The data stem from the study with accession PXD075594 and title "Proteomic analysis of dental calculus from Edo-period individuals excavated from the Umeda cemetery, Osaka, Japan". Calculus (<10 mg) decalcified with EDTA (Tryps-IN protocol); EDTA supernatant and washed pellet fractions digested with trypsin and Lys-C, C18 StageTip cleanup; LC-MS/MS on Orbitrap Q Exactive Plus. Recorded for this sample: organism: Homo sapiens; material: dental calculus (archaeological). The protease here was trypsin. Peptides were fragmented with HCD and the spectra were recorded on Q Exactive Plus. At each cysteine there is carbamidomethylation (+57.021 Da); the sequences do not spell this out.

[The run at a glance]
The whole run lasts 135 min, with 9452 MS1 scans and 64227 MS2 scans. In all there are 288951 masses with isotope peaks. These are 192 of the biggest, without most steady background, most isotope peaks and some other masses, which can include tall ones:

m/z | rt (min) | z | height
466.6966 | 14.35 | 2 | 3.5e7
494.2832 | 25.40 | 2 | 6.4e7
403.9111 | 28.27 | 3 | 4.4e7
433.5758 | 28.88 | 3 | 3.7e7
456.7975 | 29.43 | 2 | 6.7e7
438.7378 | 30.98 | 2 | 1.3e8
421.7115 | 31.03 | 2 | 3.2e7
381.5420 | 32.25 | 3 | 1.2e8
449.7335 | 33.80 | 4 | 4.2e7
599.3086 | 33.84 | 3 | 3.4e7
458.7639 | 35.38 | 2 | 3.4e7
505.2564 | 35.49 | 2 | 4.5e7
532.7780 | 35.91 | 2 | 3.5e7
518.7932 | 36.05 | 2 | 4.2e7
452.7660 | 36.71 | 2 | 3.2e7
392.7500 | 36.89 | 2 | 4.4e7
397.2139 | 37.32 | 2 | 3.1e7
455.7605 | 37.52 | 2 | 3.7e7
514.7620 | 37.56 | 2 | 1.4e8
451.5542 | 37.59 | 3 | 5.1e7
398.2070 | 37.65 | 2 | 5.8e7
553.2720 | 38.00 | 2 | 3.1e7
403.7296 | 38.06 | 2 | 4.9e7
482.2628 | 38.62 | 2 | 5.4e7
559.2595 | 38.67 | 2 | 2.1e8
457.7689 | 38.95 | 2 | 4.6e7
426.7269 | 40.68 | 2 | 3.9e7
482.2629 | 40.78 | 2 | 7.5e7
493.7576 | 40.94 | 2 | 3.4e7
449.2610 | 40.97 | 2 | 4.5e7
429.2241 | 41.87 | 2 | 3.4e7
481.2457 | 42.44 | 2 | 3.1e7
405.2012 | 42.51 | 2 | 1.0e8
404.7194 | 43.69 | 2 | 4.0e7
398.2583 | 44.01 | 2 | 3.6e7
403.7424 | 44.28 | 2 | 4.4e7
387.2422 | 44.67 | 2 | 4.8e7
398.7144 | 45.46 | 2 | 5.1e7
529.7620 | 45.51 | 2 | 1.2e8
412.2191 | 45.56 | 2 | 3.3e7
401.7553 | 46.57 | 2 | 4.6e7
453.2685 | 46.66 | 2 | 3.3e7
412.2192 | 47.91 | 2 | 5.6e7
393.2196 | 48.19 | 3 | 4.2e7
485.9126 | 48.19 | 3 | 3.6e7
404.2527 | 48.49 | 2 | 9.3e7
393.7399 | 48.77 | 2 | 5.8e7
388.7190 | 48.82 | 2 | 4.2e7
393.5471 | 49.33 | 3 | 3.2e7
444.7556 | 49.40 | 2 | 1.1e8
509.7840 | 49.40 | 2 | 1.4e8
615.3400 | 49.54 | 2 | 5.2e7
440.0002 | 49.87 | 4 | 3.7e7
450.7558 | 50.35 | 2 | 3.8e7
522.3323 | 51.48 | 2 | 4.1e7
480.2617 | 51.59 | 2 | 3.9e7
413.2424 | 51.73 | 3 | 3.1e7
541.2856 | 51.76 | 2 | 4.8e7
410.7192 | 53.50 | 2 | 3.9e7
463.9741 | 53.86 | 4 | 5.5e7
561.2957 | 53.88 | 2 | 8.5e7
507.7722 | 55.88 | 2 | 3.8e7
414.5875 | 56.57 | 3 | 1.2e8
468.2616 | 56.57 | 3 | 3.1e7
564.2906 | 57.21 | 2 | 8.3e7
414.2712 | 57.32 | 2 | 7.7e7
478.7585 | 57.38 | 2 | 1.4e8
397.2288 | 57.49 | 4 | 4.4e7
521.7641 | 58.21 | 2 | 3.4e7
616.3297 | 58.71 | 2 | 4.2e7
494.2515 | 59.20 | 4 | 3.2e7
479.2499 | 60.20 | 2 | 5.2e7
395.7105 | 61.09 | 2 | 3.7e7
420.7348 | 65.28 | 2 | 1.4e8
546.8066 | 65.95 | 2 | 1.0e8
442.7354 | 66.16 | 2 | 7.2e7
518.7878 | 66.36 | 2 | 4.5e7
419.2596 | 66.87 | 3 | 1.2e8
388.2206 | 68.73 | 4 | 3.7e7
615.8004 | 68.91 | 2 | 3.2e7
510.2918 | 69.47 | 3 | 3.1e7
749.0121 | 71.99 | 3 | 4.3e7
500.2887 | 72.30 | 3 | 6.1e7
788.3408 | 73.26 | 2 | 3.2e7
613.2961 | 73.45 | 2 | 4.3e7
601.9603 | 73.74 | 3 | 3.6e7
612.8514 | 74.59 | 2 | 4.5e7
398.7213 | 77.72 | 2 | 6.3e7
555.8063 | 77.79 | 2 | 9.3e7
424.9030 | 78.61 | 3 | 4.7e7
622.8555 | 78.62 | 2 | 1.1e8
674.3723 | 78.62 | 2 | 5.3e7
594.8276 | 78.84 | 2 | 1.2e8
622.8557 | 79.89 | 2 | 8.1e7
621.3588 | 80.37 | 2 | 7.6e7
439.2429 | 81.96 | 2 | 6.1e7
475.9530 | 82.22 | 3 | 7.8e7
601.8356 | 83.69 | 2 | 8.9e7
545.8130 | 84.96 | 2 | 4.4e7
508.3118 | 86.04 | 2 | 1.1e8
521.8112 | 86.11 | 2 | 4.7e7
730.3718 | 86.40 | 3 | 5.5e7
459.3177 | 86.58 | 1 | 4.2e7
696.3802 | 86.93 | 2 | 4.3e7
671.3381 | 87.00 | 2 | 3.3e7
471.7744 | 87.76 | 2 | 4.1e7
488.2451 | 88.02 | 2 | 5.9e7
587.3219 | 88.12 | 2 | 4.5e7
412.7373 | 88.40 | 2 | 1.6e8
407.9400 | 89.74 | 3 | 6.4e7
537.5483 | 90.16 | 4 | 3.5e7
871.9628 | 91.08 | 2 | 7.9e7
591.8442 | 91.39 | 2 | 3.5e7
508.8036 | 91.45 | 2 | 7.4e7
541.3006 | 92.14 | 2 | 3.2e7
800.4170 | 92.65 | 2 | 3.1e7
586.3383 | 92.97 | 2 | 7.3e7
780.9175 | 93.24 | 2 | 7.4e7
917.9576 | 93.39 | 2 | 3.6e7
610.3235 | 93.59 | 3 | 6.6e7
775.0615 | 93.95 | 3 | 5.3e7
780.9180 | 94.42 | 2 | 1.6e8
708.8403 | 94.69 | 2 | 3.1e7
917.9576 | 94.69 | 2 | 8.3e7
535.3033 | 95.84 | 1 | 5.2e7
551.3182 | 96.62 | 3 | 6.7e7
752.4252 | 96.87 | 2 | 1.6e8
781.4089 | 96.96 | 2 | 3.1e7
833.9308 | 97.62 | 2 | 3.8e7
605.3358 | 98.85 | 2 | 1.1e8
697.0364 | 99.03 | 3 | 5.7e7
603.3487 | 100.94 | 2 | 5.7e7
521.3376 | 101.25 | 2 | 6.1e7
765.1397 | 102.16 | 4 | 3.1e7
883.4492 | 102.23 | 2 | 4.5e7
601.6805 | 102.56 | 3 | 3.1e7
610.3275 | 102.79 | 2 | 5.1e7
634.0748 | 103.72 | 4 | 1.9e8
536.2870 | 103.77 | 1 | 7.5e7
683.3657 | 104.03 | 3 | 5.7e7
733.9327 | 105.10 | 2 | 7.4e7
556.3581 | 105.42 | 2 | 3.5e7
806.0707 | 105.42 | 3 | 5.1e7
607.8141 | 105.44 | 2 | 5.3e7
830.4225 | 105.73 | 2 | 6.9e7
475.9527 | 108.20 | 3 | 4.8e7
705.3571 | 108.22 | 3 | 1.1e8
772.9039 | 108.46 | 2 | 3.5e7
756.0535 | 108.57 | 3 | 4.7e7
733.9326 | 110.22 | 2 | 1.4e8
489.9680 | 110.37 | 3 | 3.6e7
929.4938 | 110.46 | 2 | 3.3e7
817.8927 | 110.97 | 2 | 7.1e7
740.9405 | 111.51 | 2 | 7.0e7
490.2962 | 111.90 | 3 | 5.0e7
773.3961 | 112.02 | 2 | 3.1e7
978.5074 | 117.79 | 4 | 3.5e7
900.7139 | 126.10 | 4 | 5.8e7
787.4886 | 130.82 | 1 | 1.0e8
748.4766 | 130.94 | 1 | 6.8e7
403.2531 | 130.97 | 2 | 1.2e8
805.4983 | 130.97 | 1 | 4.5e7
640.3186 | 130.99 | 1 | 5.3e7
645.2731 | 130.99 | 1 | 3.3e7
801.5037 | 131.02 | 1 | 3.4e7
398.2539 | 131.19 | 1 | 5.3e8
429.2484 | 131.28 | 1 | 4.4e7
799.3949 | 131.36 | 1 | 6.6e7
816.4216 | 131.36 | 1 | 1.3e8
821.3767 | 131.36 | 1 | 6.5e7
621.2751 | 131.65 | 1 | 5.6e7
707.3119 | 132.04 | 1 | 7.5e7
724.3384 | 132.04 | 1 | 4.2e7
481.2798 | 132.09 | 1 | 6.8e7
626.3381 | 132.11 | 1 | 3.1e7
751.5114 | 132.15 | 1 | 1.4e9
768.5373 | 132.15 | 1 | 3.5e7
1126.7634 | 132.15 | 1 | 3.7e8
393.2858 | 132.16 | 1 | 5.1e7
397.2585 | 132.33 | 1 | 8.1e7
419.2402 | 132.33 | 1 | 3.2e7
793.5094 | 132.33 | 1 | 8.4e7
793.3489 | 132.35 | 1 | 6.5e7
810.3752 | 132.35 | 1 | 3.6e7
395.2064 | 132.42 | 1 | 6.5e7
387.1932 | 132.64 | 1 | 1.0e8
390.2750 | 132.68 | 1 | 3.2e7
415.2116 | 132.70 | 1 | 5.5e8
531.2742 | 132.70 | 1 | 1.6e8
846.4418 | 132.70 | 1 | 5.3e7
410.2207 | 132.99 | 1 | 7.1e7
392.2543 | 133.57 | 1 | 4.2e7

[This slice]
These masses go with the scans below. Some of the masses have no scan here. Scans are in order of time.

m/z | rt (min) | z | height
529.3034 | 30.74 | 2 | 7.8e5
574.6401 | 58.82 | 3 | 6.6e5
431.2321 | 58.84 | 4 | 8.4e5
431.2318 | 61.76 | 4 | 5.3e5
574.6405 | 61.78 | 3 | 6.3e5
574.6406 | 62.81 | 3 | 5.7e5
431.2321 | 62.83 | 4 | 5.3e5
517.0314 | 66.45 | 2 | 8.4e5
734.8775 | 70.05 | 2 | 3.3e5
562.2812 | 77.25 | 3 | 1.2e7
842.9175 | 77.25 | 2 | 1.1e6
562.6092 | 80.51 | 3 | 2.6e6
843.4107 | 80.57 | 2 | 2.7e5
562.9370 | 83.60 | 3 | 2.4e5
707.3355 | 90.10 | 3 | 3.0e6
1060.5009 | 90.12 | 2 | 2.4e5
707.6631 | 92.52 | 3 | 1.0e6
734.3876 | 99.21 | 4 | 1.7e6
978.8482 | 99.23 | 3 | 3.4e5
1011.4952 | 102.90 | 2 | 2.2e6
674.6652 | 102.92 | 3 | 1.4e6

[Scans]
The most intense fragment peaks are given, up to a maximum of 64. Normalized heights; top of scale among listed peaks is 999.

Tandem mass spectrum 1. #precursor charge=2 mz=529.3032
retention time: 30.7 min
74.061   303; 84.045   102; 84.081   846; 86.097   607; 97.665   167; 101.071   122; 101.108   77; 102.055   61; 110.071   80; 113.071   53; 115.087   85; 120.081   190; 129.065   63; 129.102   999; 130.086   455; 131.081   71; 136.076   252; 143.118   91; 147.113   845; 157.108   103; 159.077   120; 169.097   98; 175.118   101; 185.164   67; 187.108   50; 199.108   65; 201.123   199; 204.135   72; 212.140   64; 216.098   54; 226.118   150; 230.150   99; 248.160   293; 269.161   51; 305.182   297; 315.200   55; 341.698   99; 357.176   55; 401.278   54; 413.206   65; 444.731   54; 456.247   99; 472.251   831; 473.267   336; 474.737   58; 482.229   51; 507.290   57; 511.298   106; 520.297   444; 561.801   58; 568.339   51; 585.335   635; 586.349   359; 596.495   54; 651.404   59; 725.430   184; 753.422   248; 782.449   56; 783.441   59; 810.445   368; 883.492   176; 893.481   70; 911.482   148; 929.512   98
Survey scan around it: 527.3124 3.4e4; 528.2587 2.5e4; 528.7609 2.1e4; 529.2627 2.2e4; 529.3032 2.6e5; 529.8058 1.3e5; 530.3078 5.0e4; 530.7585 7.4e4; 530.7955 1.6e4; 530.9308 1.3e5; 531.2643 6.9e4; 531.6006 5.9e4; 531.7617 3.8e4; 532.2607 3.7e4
Peptide candidates: {"RTVDLPAGTK": "very high, 99%"}
Marked peaks: imm T = 74.061, imm K-NH3 = 84.081, imm L/I = 86.097, int. AG-CO = 101.071, imm K = 101.108, int. AG = 129.065, y_1-H2O = 129.102, y_1-NH3 = 130.086, int. GT-CO = 131.081, y_1 = 147.113, int. GT = 159.077, int. PA = 169.097, int. TV = 201.123, int. PAG = 226.118, y_2-H2O = 230.150, y_2 = 248.160, y_3 = 305.182, b_6(2+) = 341.698, b_9(2+) = 456.247, b_4 = 472.251, y_5 = 473.267, p-H2O(2+) = 520.297, y_6-H2O = 568.339, b_5 = 585.335, y_6 = 586.349, a_7 = 725.430, b_7 = 753.422, y_8-H2O = 782.449, b_8 = 810.445, y_9-H2O = 883.492, b_9-H2O = 893.481, b_9 = 911.482

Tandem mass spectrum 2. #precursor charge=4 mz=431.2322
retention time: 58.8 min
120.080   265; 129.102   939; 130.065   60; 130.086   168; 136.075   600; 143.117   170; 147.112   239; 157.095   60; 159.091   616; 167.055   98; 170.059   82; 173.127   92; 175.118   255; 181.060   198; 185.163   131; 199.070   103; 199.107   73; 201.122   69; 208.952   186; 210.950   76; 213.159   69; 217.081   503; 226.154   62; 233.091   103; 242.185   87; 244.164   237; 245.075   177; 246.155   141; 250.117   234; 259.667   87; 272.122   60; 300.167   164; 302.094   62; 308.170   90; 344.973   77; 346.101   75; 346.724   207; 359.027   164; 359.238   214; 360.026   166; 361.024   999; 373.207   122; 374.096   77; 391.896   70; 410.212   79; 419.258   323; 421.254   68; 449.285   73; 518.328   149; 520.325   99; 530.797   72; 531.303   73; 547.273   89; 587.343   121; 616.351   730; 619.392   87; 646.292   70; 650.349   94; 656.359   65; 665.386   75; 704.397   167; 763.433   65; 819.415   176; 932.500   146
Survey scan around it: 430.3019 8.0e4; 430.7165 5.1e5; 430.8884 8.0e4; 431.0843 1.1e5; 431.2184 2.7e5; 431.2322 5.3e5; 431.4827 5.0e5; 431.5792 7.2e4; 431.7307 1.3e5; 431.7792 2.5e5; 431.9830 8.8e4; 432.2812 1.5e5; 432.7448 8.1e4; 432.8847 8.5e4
Peptide candidates: {"NYDGVLKIDGEVGSKK": "very high, 99%"}
Marked peaks: y_1-H2O = 129.102, y_1-NH3 = 130.086, imm Y = 136.075, y_1 = 147.112, a_2 = 250.117, y_5(2+) = 259.667, int. DGV = 272.122, int. DGE = 302.094, y_11(3+) = 391.896, y_8(2+) = 410.212, y_4 = 419.258, y_5 = 518.328, y_10(2+) = 530.797, y_10(2+) isotope = 531.303, y_11(2+) = 587.343, y_13(2+) = 665.386, y_8 = 819.415, y_9 = 932.500

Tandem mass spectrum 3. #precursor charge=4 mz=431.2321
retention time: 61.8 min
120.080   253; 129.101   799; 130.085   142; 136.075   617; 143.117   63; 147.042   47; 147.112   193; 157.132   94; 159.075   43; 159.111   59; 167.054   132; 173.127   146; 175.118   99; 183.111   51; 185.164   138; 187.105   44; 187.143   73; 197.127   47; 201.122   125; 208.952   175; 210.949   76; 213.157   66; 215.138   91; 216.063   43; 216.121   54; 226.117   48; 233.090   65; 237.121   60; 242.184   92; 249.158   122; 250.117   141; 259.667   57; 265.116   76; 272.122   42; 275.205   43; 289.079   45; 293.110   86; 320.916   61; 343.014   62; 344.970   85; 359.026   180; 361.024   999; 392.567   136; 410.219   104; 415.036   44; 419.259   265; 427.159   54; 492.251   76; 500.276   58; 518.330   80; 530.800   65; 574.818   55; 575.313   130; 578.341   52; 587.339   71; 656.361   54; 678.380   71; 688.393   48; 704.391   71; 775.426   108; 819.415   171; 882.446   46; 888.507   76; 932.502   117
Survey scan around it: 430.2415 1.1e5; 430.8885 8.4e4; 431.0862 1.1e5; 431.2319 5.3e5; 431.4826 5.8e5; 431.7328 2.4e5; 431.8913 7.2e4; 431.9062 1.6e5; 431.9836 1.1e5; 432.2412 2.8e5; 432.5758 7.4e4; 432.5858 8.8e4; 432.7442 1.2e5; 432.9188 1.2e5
The same precursor as scan 2, but 3 min later. Recurring here: scan 2's y_1, y_4, y_5, y_5(2+), y_8, y_9, y_10(2+) and y_11(2+).
Peptide candidates: {"NYDGVLKIDGEVGSKK": "very high, 99%"}
Marked peaks: y_1-H2O = 129.101, y_1-NH3 = 130.085, imm Y = 136.075, y_1 = 147.112, a_2 = 250.117, y_5(2+) = 259.667, int. DGV = 272.122, y_2 = 275.205, y_4 = 419.259, y_5 = 518.330, y_10(2+) = 530.800, y_11-H2O(2+) = 578.341, y_11(2+) = 587.339, y_7 = 704.391, y_8 = 819.415, y_9 = 932.502

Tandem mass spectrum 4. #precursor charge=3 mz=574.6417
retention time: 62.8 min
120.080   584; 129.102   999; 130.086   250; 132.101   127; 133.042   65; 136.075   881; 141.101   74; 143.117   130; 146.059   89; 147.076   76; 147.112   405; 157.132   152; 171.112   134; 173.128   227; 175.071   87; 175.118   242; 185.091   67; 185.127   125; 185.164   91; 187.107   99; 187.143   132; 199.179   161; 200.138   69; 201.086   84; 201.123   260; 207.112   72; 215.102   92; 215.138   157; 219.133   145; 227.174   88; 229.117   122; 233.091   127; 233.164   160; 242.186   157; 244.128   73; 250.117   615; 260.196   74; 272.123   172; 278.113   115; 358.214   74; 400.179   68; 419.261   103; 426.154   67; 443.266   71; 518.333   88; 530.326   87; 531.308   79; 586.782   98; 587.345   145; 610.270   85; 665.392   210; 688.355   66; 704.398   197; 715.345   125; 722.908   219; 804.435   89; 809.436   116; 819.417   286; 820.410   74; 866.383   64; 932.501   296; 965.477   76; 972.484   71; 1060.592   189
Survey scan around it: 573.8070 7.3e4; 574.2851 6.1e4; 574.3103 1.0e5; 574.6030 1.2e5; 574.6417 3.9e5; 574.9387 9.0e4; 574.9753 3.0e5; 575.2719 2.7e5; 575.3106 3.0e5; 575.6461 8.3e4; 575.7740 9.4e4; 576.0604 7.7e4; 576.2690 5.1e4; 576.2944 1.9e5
The same neutral mass as scan 2, at another charge, but 4 min later. Recurring here: scan 2's y_1, y_4, y_5, y_8, y_9, y_11(2+) and y_13(2+).
Peptide candidates: {"NYDGVLKIDGEVGSKK": "very high, 99%"}
Marked peaks: y_1-H2O = 129.102, y_1-NH3 = 130.086, imm Y = 136.075, y_1 = 147.112, int. VGS = 244.128, a_2 = 250.117, int. DGV = 272.123, b_2 = 278.113, y_4 = 419.261, y_5 = 518.333, y_11(2+) = 587.345, y_13(2+) = 665.392, y_7 = 704.398, b_14-H2O(2+) = 715.345, y_14(2+) = 722.908, y_15(2+) = 804.435, y_8 = 819.417, y_9 = 932.501, y_10 = 1060.592

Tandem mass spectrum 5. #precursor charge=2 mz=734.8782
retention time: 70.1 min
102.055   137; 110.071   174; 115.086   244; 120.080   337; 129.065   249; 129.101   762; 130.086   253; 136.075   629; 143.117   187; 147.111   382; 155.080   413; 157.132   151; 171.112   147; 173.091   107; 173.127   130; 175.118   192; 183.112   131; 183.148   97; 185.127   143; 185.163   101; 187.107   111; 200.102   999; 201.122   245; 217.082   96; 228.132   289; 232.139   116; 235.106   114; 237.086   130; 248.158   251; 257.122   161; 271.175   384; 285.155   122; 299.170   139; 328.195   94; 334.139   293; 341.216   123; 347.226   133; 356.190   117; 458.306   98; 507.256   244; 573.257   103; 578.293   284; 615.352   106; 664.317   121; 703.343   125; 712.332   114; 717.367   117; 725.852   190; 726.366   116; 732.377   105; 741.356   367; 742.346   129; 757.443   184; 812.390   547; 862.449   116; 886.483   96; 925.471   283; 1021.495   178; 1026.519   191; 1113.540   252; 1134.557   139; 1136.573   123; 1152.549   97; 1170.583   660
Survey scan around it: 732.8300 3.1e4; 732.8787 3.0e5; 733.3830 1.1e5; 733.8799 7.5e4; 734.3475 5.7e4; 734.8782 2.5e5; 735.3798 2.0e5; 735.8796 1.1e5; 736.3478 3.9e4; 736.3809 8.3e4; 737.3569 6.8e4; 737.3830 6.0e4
Peptide candidates: {"AGAVGSTLAYACVTK": "very high, 99%"}
Marked peaks: b_2 = 129.065, y_1-H2O = 129.101, y_1-NH3 = 130.086, imm Y = 136.075, int. AV-CO = 143.117, y_1 = 147.111, int. LA-CO = 157.132, int. AV = 171.112, int. VT-CO = 173.127, int. VT-H2O = 183.112, int. LA = 185.127, b_3 = 200.102, int. VT = 201.122, int. GAV = 228.132, int. AY = 235.106, y_2 = 248.158, a_4 = 271.175, int. GAVG = 285.155, b_4 = 299.170, a_5 = 328.195, y_3 = 347.226, b_5 = 356.190, y_4 = 507.256, y_5 = 578.293, y_6 = 741.356, y_7 = 812.390, y_8 = 925.471, y_9 = 1026.519, y_11 = 1170.583

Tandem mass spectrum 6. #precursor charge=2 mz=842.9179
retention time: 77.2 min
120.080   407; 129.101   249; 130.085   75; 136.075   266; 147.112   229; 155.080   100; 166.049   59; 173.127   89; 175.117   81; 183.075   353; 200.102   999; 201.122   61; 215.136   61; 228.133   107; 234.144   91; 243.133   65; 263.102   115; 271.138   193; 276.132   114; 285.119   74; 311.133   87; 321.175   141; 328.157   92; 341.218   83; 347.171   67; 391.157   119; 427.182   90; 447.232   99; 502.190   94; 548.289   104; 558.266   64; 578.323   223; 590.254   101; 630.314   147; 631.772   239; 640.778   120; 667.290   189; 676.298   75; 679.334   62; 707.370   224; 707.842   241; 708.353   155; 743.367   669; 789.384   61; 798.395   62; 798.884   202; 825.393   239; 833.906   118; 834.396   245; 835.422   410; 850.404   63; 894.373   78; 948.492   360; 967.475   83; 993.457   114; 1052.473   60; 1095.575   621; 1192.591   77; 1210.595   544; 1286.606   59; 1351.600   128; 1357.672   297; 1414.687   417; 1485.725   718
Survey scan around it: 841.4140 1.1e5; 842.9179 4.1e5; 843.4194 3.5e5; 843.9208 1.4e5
Peptide candidates: {"AQAGFDFLQERTSSK": "very high, 99%"}
Marked peaks: imm F = 120.080, y_1-H2O = 129.101, y_1-NH3 = 130.085, y_1 = 147.112, b_2-NH3 = 183.075, b_2 = 200.102, y_2 = 234.144, int. FD = 263.102, b_3 = 271.138, int. AGF = 276.132, b_4-NH3 = 311.133, y_3 = 321.175, b_4 = 328.157, int. AGFD = 391.157, y_9(2+) = 548.289, y_5 = 578.323, b_6 = 590.254, y_11(2+) = 679.334, y_6 = 707.370, y_12(2+) = 707.842, y_13(2+) = 743.367, y_14-H2O(2+) = 798.395, y_14-NH3(2+) = 798.884, p-H2O(2+) = 833.906, p-NH3(2+) = 834.396, y_7 = 835.422, b_8 = 850.404, y_9 = 1095.575, y_10-H2O = 1192.591, y_10 = 1210.595, y_11 = 1357.672, y_12 = 1414.687, y_13 = 1485.725

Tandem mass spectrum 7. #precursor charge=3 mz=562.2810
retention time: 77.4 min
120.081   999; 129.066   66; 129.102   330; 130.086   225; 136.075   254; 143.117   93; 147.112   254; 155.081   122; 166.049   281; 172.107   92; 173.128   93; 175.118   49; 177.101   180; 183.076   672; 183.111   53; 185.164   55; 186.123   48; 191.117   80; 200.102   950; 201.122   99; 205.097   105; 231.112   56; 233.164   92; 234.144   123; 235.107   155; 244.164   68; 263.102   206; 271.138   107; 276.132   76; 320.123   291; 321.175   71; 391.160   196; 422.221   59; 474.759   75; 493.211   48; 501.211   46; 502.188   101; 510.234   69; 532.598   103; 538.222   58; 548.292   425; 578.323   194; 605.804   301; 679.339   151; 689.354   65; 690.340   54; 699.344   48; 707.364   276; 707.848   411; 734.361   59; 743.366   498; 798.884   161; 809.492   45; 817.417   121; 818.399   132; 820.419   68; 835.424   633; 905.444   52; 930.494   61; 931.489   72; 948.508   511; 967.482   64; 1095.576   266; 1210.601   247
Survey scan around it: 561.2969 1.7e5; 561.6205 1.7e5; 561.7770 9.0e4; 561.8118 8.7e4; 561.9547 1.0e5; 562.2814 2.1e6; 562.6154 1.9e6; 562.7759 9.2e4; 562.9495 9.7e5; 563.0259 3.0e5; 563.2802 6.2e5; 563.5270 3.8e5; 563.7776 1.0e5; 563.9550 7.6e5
Same neutral mass as scan 6, at another charge and at about the same time. The peaks in common include that scan's y_6, y_7, y_9, y_9(2+), y_10, y_11(2+), y_12(2+) and y_13(2+).
Peptide candidates: {"AQAGFDFLQERTSSK": "very high, 99%"}
Marked peaks: imm F = 120.081, int. AG = 129.066, y_1-H2O = 129.102, y_1-NH3 = 130.086, y_1 = 147.112, a_2 = 172.107, int. GF-CO = 177.101, b_2-NH3 = 183.076, b_2 = 200.102, int. GF = 205.097, y_2 = 234.144, int. FD-CO = 235.107, int. FD = 263.102, b_3 = 271.138, int. AGF = 276.132, int. GFD = 320.123, y_3 = 321.175, int. AGFD = 391.160, y_4 = 422.221, y_8(2+) = 474.759, y_9(2+) = 548.292, y_5 = 578.323, y_10(2+) = 605.804, y_11(2+) = 679.339, y_6-H2O = 689.354, y_6-NH3 = 690.340, y_6 = 707.364, y_12(2+) = 707.848, y_13-H2O(2+) = 734.361, y_13(2+) = 743.366, y_14-NH3(2+) = 798.884, y_7-H2O = 817.417, y_7-NH3 = 818.399, y_7 = 835.424, y_8-H2O = 930.494, y_8-NH3 = 931.489, y_8 = 948.508, y_9 = 1095.576, y_10 = 1210.601

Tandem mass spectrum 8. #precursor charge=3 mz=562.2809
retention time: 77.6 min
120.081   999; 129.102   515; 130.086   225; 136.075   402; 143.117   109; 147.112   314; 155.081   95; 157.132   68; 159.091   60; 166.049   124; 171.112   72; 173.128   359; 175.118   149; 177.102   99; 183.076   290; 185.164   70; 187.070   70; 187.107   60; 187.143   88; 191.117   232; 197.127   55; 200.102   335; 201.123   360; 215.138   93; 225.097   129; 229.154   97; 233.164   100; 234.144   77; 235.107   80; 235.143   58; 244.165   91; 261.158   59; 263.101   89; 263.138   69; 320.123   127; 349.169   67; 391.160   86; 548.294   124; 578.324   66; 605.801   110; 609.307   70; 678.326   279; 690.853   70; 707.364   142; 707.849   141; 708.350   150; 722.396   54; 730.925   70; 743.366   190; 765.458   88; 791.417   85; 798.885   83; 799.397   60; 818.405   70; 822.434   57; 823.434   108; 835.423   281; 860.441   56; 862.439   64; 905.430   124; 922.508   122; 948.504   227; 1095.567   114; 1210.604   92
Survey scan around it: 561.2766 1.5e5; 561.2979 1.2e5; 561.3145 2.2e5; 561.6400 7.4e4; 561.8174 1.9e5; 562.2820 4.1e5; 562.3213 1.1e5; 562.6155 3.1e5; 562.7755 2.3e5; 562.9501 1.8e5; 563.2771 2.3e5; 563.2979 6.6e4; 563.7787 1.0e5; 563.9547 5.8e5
The same precursor as scan 7 and at about the same time. Shared peaks include scan 7's y_7, y_8, y_9, y_9(2+), y_10, y_10(2+), y_12(2+) and y_13(2+).
Peptide candidates: {"AQAGFDFLQERTSSK": "very high, 99%"}
Marked peaks: imm F = 120.081, y_1-H2O = 129.102, y_1-NH3 = 130.086, y_1 = 147.112, b_2-NH3 = 183.076, b_2 = 200.102, int. FL-CO = 233.164, y_2 = 234.144, int. FD-CO = 235.107, int. FL = 261.158, int. FD = 263.101, int. GFD = 320.123, int. AGFD = 391.160, y_9(2+) = 548.294, y_5 = 578.324, y_10(2+) = 605.801, y_6 = 707.364, y_12(2+) = 707.849, y_12(2+) isotope = 708.350, y_13(2+) = 743.366, y_14-NH3(2+) = 798.885, y_7-NH3 = 818.405, y_7 = 835.423, y_8 = 948.504, y_9 = 1095.567, y_10 = 1210.604

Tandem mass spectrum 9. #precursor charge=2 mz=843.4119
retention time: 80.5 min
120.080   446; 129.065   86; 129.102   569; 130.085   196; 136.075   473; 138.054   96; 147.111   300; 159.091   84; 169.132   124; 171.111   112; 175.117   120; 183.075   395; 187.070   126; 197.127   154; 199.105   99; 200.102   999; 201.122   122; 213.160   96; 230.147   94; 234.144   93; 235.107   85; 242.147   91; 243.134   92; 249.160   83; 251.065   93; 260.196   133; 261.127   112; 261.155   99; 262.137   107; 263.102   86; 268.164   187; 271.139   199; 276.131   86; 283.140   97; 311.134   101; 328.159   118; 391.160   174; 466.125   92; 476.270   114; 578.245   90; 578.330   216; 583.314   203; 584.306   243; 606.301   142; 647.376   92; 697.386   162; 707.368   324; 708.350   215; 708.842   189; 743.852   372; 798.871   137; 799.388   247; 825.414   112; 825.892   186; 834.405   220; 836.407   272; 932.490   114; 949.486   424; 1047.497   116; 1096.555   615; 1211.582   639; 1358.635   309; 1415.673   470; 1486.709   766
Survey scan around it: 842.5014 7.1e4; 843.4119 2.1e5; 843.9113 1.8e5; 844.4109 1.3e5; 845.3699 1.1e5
Relative to scan 6, the neutral mass is about 0.99 Da heavier. The peaks in common include that scan's b_2, b_3, b_4, y_1, y_2, y_5 and y_6. Shifted by that mass: that scan's y_7 to 836.407, y_9 to 1096.555, y_10 to 1211.582, y_11 to 1358.635, y_12 to 1415.673.
Peptide candidates: {"AQAGFDFLQ[+0.9840]ERTSSK": "very high, 99%"}
Marked peaks: imm F = 120.080, int. AG = 129.065, y_1-H2O = 129.102, y_1-NH3 = 130.085, y_1 = 147.111, b_2-NH3 = 183.075, b_2 = 200.102, y_2 = 234.144, int. FD-CO = 235.107, int. LQ[+0.9840] = 243.134, int. FD = 263.102, b_3 = 271.139, int. AGF = 276.131, b_4-NH3 = 311.134, b_4 = 328.159, int. AGFD = 391.160, y_5 = 578.330, y_10(2+) = 606.301, y_6 = 707.368, y_12(2+) = 708.350, y_13(2+) = 743.852, y_14-H2O(2+) = 798.871, p-H2O(2+) = 834.405, y_7 = 836.407, y_8 = 949.486, y_9 = 1096.555, y_10 = 1211.582, y_11 = 1358.635, y_12 = 1415.673, y_13 = 1486.709

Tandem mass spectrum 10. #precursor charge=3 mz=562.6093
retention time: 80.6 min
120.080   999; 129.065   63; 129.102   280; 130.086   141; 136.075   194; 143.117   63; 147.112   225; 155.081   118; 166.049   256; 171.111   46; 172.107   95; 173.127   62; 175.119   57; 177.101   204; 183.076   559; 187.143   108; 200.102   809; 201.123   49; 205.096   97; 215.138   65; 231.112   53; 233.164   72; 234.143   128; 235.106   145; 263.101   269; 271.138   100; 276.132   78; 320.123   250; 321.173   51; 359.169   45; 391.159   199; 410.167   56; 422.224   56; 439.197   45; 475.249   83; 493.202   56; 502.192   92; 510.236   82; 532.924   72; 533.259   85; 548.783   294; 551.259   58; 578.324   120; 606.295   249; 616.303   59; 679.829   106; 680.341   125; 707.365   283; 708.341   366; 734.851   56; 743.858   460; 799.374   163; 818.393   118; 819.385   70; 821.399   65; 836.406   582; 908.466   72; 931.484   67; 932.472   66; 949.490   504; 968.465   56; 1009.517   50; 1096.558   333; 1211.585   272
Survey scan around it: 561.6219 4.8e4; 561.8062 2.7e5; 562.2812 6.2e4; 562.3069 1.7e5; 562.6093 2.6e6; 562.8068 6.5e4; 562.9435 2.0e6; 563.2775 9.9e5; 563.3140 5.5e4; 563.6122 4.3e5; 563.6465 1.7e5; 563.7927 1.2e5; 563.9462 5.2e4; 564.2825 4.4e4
Same neutral mass as scan 9, at another charge and at about the same time. The peaks in common include that scan's y_6, y_7, y_8, y_9, y_10, y_10(2+), y_12(2+) and y_13(2+).
Peptide candidates: {"AQAGFDFLQ[+0.9840]ERTSSK": "very high, 99%"}
Marked peaks: imm F = 120.080, int. AG = 129.065, y_1-H2O = 129.102, y_1-NH3 = 130.086, y_1 = 147.112, a_2 = 172.107, int. GF-CO = 177.101, b_2-NH3 = 183.076, b_2 = 200.102, int. GF = 205.096, y_2 = 234.143, int. FD-CO = 235.106, int. FD = 263.101, b_3 = 271.138, int. AGF = 276.132, int. GFD = 320.123, y_3 = 321.173, int. AGFD = 391.159, int. FDF = 410.167, y_4 = 422.224, y_8(2+) = 475.249, y_9(2+) = 548.783, y_5 = 578.324, y_10(2+) = 606.295, y_11(2+) = 679.829, y_6 = 707.365, y_12(2+) = 708.341, y_13-H2O(2+) = 734.851, y_13(2+) = 743.858, y_14-NH3(2+) = 799.374, y_7-H2O = 818.393, y_7-NH3 = 819.385, y_7 = 836.406, y_8-H2O = 931.484, y_8-NH3 = 932.472, y_8 = 949.490, y_9 = 1096.558, y_10 = 1211.585

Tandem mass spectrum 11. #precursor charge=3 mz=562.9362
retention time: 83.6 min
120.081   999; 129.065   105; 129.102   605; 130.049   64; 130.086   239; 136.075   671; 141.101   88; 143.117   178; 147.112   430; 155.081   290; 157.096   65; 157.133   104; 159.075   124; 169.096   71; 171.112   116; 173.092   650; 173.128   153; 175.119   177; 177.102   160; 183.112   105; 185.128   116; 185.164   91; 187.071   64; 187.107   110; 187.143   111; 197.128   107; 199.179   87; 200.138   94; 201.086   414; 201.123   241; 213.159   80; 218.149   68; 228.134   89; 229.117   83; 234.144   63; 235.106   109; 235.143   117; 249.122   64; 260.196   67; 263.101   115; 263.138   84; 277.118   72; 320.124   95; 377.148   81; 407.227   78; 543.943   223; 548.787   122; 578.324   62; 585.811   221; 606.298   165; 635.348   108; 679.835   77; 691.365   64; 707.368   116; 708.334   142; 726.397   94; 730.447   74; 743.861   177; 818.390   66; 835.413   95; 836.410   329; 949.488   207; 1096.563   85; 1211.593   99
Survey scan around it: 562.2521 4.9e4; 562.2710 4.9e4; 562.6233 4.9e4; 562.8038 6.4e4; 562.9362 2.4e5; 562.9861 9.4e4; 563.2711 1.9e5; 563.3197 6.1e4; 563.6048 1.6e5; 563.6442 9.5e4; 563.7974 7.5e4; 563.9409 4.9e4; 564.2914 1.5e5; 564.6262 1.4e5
Relative to scan 9, this peptide measures about 0.98 Da heavier. Recurring here: scan 9's y_5, y_6, y_7, y_8, y_9, y_10, y_10(2+) and y_13(2+). Shifted by that mass: that scan's b_2 to 201.086.
Peptide candidates: {"AQ[+0.9840]AGFDFLQ[+0.9840]ERTSSK": "very high, 98%"}
Marked peaks: imm F = 120.081, int. AG = 129.065, y_1-H2O = 129.102, y_1-NH3 = 130.086, y_1 = 147.112, a_2 = 173.092, b_2 = 201.086, y_2 = 234.144, int. FD-CO = 235.106, int. FD = 263.101, int. GFD = 320.124, y_9(2+) = 548.787, y_5 = 578.324, y_10(2+) = 606.298, y_11(2+) = 679.835, y_6 = 707.368, y_13(2+) = 743.861, y_7 = 836.410, y_8 = 949.488, y_9 = 1096.563, y_10 = 1211.593

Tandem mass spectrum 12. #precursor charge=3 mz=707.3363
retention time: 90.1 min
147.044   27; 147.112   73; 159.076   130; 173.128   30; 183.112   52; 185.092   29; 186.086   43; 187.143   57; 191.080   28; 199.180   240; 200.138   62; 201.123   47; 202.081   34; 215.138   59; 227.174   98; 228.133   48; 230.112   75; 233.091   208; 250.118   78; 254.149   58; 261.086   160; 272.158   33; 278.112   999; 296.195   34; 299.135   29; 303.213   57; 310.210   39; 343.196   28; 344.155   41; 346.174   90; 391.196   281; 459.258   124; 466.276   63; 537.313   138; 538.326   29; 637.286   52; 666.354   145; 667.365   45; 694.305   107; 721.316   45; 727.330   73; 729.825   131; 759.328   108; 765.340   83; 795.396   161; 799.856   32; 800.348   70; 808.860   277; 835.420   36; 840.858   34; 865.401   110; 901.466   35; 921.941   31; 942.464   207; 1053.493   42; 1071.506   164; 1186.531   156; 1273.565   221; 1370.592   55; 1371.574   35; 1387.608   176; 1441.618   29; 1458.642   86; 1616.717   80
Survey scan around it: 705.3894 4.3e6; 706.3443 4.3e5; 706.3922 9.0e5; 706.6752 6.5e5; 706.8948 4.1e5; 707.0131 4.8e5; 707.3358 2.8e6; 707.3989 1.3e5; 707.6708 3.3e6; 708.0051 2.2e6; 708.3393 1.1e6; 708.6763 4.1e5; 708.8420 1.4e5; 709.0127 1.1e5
Peptide candidates: {"YNLISAANSDEFEEAYRK": "very high, 99%"}
Marked peaks: y_1 = 147.112, int. SA = 159.076, int. IS-CO = 173.128, int. IS-H2O = 183.112, int. AN = 186.086, int. LI-CO = 199.180, int. NL-CO = 200.138, int. IS = 201.123, int. NS = 202.081, int. LI = 227.174, int. NL = 228.133, int. SAA = 230.112, a_2 = 250.118, int. ISA-H2O = 254.149, b_2-NH3 = 261.086, int. ISA = 272.158, b_2 = 278.112, y_2 = 303.213, int. ISAA = 343.196, int. SAAN = 344.155, b_3 = 391.196, y_3 = 466.276, y_4 = 537.313, y_10(2+) = 637.286, y_5 = 666.354, y_11(2+) = 694.305, y_12-NH3(2+) = 721.316, y_12(2+) = 729.825, y_13(2+) = 765.340, y_6 = 795.396, y_14-H2O(2+) = 799.856, y_14-NH3(2+) = 800.348, y_14(2+) = 808.860, y_15(2+) = 865.401, y_16(2+) = 921.941, y_7 = 942.464, y_8-H2O = 1053.493, y_8 = 1071.506, y_9 = 1186.531, y_10 = 1273.565, y_11-NH3 = 1370.592, y_11 = 1387.608, y_12-NH3 = 1441.618, y_12 = 1458.642, y_14 = 1616.717

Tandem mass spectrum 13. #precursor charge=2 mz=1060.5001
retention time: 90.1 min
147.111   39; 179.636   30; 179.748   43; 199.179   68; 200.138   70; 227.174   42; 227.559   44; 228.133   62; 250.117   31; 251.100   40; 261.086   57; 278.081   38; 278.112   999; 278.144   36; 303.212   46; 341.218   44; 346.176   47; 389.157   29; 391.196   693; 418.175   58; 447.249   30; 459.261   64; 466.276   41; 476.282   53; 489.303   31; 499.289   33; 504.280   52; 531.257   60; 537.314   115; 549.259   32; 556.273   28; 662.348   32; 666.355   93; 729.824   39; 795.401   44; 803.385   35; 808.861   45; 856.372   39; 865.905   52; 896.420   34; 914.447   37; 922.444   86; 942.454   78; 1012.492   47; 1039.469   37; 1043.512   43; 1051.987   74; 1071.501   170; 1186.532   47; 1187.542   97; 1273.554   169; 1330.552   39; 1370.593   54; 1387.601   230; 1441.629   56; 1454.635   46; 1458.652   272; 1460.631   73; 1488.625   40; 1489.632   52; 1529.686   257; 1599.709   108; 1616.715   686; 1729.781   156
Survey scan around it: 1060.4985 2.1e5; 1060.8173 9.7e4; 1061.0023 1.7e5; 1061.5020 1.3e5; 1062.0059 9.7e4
Same neutral mass as scan 12, at another charge and at about the same time. The peaks in common include that scan's y_8, y_9, y_10, y_11, y_12, y_12(2+), y_14 and y_14(2+).
Peptide candidates: {"YNLISAANSDEFEEAYRK": "very high, 99%"}
Marked peaks: y_1 = 147.111, int. LI-CO = 199.179, int. NL-CO = 200.138, int. LI = 227.174, int. NL = 228.133, a_2 = 250.117, b_2-NH3 = 261.086, b_2 = 278.112, y_2 = 303.212, int. NLI = 341.218, b_3 = 391.196, y_3 = 466.276, a_4 = 476.282, b_4 = 504.280, y_4 = 537.314, b_6 = 662.348, y_5 = 666.355, y_12(2+) = 729.824, y_6 = 795.401, y_14(2+) = 808.861, y_7 = 942.454, p-NH3(2+) = 1051.987, y_8 = 1071.501, y_9 = 1186.532, y_10 = 1273.554, y_11-NH3 = 1370.593, y_11 = 1387.601, y_12-NH3 = 1441.629, b_13 = 1454.635, y_12 = 1458.652, y_13 = 1529.686, y_14 = 1616.715, y_15 = 1729.781

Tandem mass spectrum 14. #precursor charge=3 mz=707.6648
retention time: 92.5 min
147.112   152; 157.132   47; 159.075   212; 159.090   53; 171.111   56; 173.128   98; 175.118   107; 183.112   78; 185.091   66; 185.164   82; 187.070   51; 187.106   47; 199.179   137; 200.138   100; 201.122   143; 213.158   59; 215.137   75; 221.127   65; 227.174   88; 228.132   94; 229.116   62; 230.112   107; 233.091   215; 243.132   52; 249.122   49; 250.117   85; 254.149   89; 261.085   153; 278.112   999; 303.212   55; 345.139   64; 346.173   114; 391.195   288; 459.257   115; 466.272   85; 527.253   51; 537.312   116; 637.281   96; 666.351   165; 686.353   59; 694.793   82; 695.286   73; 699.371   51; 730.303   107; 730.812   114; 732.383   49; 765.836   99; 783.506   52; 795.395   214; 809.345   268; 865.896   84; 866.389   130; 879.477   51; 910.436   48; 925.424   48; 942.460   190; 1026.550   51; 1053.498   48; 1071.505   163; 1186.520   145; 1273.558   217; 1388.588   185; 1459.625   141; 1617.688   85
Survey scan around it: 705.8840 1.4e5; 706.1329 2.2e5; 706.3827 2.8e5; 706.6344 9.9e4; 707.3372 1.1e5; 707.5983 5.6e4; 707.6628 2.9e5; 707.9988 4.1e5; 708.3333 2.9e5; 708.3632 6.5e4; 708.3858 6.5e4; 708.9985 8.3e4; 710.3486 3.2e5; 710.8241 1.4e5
Compared with scan 12, the neutral mass is about 0.99 Da heavier. Shared peaks include scan 12's y_4, y_5, y_6, y_7, y_8, y_9, y_10 and y_10(2+). Shifted by that mass, divided by the ion's charge: scan 12's y_11 to 1388.588, y_11(2+) to 694.793, y_12 to 1459.625, y_13(2+) to 765.836, y_14 to 1617.688.
Peptide candidates: {"YNLISAAN[+0.9840]SDEFEEAYRK": "very high, 99%"}
Marked peaks: y_1 = 147.112, int. SA = 159.075, int. IS-CO = 173.128, int. IS-H2O = 183.112, int. AN[+0.9840] = 187.070, int. LI-CO = 199.179, int. NL-CO = 200.138, int. IS = 201.122, int. LI = 227.174, int. NL = 228.132, int. SAA = 230.112, a_2 = 250.117, b_2-NH3 = 261.085, b_2 = 278.112, y_2 = 303.212, int. SAAN[+0.9840] = 345.139, b_3 = 391.195, y_3 = 466.272, y_8-H2O(2+) = 527.253, y_4 = 537.312, y_10(2+) = 637.281, y_5 = 666.351, y_11(2+) = 694.793, y_13(2+) = 765.836, y_6 = 795.395, y_14(2+) = 809.345, y_15(2+) = 865.896, y_7-NH3 = 925.424, y_7 = 942.460, y_8-H2O = 1053.498, y_8 = 1071.505, y_9 = 1186.520, y_10 = 1273.558, y_11 = 1388.588, y_12 = 1459.625, y_14 = 1617.688

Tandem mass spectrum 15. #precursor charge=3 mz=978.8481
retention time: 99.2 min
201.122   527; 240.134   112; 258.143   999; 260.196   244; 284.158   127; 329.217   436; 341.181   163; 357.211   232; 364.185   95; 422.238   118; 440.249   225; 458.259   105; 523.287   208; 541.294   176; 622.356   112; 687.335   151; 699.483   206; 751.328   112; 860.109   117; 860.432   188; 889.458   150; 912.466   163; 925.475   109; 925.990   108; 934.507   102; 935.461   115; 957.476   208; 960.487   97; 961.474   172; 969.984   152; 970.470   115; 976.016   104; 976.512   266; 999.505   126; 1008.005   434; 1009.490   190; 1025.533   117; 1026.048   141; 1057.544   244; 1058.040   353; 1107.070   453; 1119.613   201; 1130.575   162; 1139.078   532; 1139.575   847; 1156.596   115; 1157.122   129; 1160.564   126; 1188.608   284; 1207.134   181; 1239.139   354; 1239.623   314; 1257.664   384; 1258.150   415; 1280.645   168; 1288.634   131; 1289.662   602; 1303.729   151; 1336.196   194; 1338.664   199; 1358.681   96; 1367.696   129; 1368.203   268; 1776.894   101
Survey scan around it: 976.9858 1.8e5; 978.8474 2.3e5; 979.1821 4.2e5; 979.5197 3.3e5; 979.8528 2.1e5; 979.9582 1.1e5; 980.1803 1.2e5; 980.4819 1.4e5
Peptide candidates: {"SLGVTTVYVTHDQTEALTM[+15.9949]GDRIAVLK": "very high, 99%"}
Marked peaks: b_2 = 201.122, b_3-H2O = 240.134, b_3 = 258.143, y_2 = 260.196, a_4 = 329.217, b_4 = 357.211, int. TVY = 364.185, b_5-H2O = 440.249, b_5 = 458.259, b_6-H2O = 541.294, y_6 = 699.483, y_17(2+) = 957.476, y_18-CH4SO(2+) = 976.016, y_18-NH3(2+) = 999.505, y_18(2+) = 1008.005, y_19(2+) = 1057.544, y_19(2+) isotope = 1058.040, y_20-CH4SO(2+) = 1107.070, y_10 = 1119.613, y_20-NH3(2+) = 1130.575, y_20(2+) = 1139.078, y_20(2+) isotope = 1139.575, y_21(2+) = 1188.608, y_22-CH4SO(2+) = 1207.134, y_22(2+) = 1239.139, y_23-CH4SO(2+) = 1257.664, y_23-H2O(2+) = 1280.645, b_24(2+) = 1288.634, y_23(2+) = 1289.662, y_12 = 1303.729, y_25-H2O(2+) = 1358.681, y_25(2+) = 1367.696, y_25(2+) isotope = 1368.203, y_16 = 1776.894

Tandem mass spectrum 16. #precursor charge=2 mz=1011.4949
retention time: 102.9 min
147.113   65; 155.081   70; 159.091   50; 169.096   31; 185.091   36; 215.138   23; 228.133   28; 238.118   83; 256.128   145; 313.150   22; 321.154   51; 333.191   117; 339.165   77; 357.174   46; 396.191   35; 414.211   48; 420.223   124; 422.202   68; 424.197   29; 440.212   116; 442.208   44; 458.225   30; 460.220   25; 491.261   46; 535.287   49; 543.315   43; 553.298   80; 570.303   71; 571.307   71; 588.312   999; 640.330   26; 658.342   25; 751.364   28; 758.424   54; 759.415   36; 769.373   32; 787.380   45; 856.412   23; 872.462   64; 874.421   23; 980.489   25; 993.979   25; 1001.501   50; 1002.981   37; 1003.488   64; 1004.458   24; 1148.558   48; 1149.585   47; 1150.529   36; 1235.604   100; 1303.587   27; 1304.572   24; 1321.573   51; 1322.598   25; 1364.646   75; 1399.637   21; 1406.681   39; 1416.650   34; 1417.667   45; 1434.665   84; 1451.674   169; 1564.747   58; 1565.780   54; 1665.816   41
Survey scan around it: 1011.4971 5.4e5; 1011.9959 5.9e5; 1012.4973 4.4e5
Peptide candidates: {"PGTTTLSESFENGIPASWK": "very high, 99%"}
Marked peaks: y_1 = 147.113, b_2 = 155.081, imm W = 159.091, int. PA = 169.096, int. TL = 215.138, a_3 = 228.133, b_3-H2O = 238.118, b_3 = 256.128, y_2 = 333.191, b_4-H2O = 339.165, b_4 = 357.174, y_3 = 420.223, b_5-H2O = 440.212, int. PASW = 442.208, b_5 = 458.225, y_4 = 491.261, a_6 = 543.315, b_6-H2O = 553.298, y_5-H2O = 570.303, b_6 = 571.307, y_5 = 588.312, b_7-H2O = 640.330, b_7 = 658.342, y_7 = 758.424, b_8-H2O = 769.373, b_8 = 787.380, b_9-H2O = 856.412, y_8 = 872.462, b_9 = 874.421, y_9 = 1001.501, p-NH3(2+) = 1002.981, p-NH3(2+) isotope = 1003.488, y_10 = 1148.558, b_11 = 1150.529, y_11 = 1235.604, b_13-H2O = 1303.587, b_13-NH3 = 1304.572, b_13 = 1321.573, y_12 = 1364.646, a_14 = 1406.681, b_14-H2O = 1416.650, b_14 = 1434.665, y_13 = 1451.674, y_14 = 1564.747, y_15 = 1665.816

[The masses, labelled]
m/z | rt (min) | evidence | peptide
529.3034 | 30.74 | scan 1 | RTVDLPAGTK
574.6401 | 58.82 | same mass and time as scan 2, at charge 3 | NYDGVLKIDGEVGSKK
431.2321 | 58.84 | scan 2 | NYDGVLKIDGEVGSKK
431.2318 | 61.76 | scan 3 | NYDGVLKIDGEVGSKK
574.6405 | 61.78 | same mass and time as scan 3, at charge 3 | NYDGVLKIDGEVGSKK
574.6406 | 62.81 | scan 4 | NYDGVLKIDGEVGSKK
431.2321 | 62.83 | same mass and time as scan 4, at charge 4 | NYDGVLKIDGEVGSKK
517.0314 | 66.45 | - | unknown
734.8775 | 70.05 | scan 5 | AGAVGSTLAYACVTK
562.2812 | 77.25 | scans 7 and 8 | AQAGFDFLQERTSSK
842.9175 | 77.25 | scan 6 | AQAGFDFLQERTSSK
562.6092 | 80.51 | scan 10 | AQAGFDFLQ[+0.9840]ERTSSK
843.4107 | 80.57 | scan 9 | AQAGFDFLQ[+0.9840]ERTSSK
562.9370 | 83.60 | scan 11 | AQ[+0.9840]AGFDFLQ[+0.9840]ERTSSK
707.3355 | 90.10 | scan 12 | YNLISAANSDEFEEAYRK
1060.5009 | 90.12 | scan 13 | YNLISAANSDEFEEAYRK
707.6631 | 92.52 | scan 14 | YNLISAAN[+0.9840]SDEFEEAYRK
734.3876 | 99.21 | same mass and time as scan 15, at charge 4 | SLGVTTVYVTHDQTEALTM[+15.9949]GDRIAVLK
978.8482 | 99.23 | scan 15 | SLGVTTVYVTHDQTEALTM[+15.9949]GDRIAVLK
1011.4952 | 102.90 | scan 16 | PGTTTLSESFENGIPASWK
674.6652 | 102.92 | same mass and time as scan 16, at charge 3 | PGTTTLSESFENGIPASWK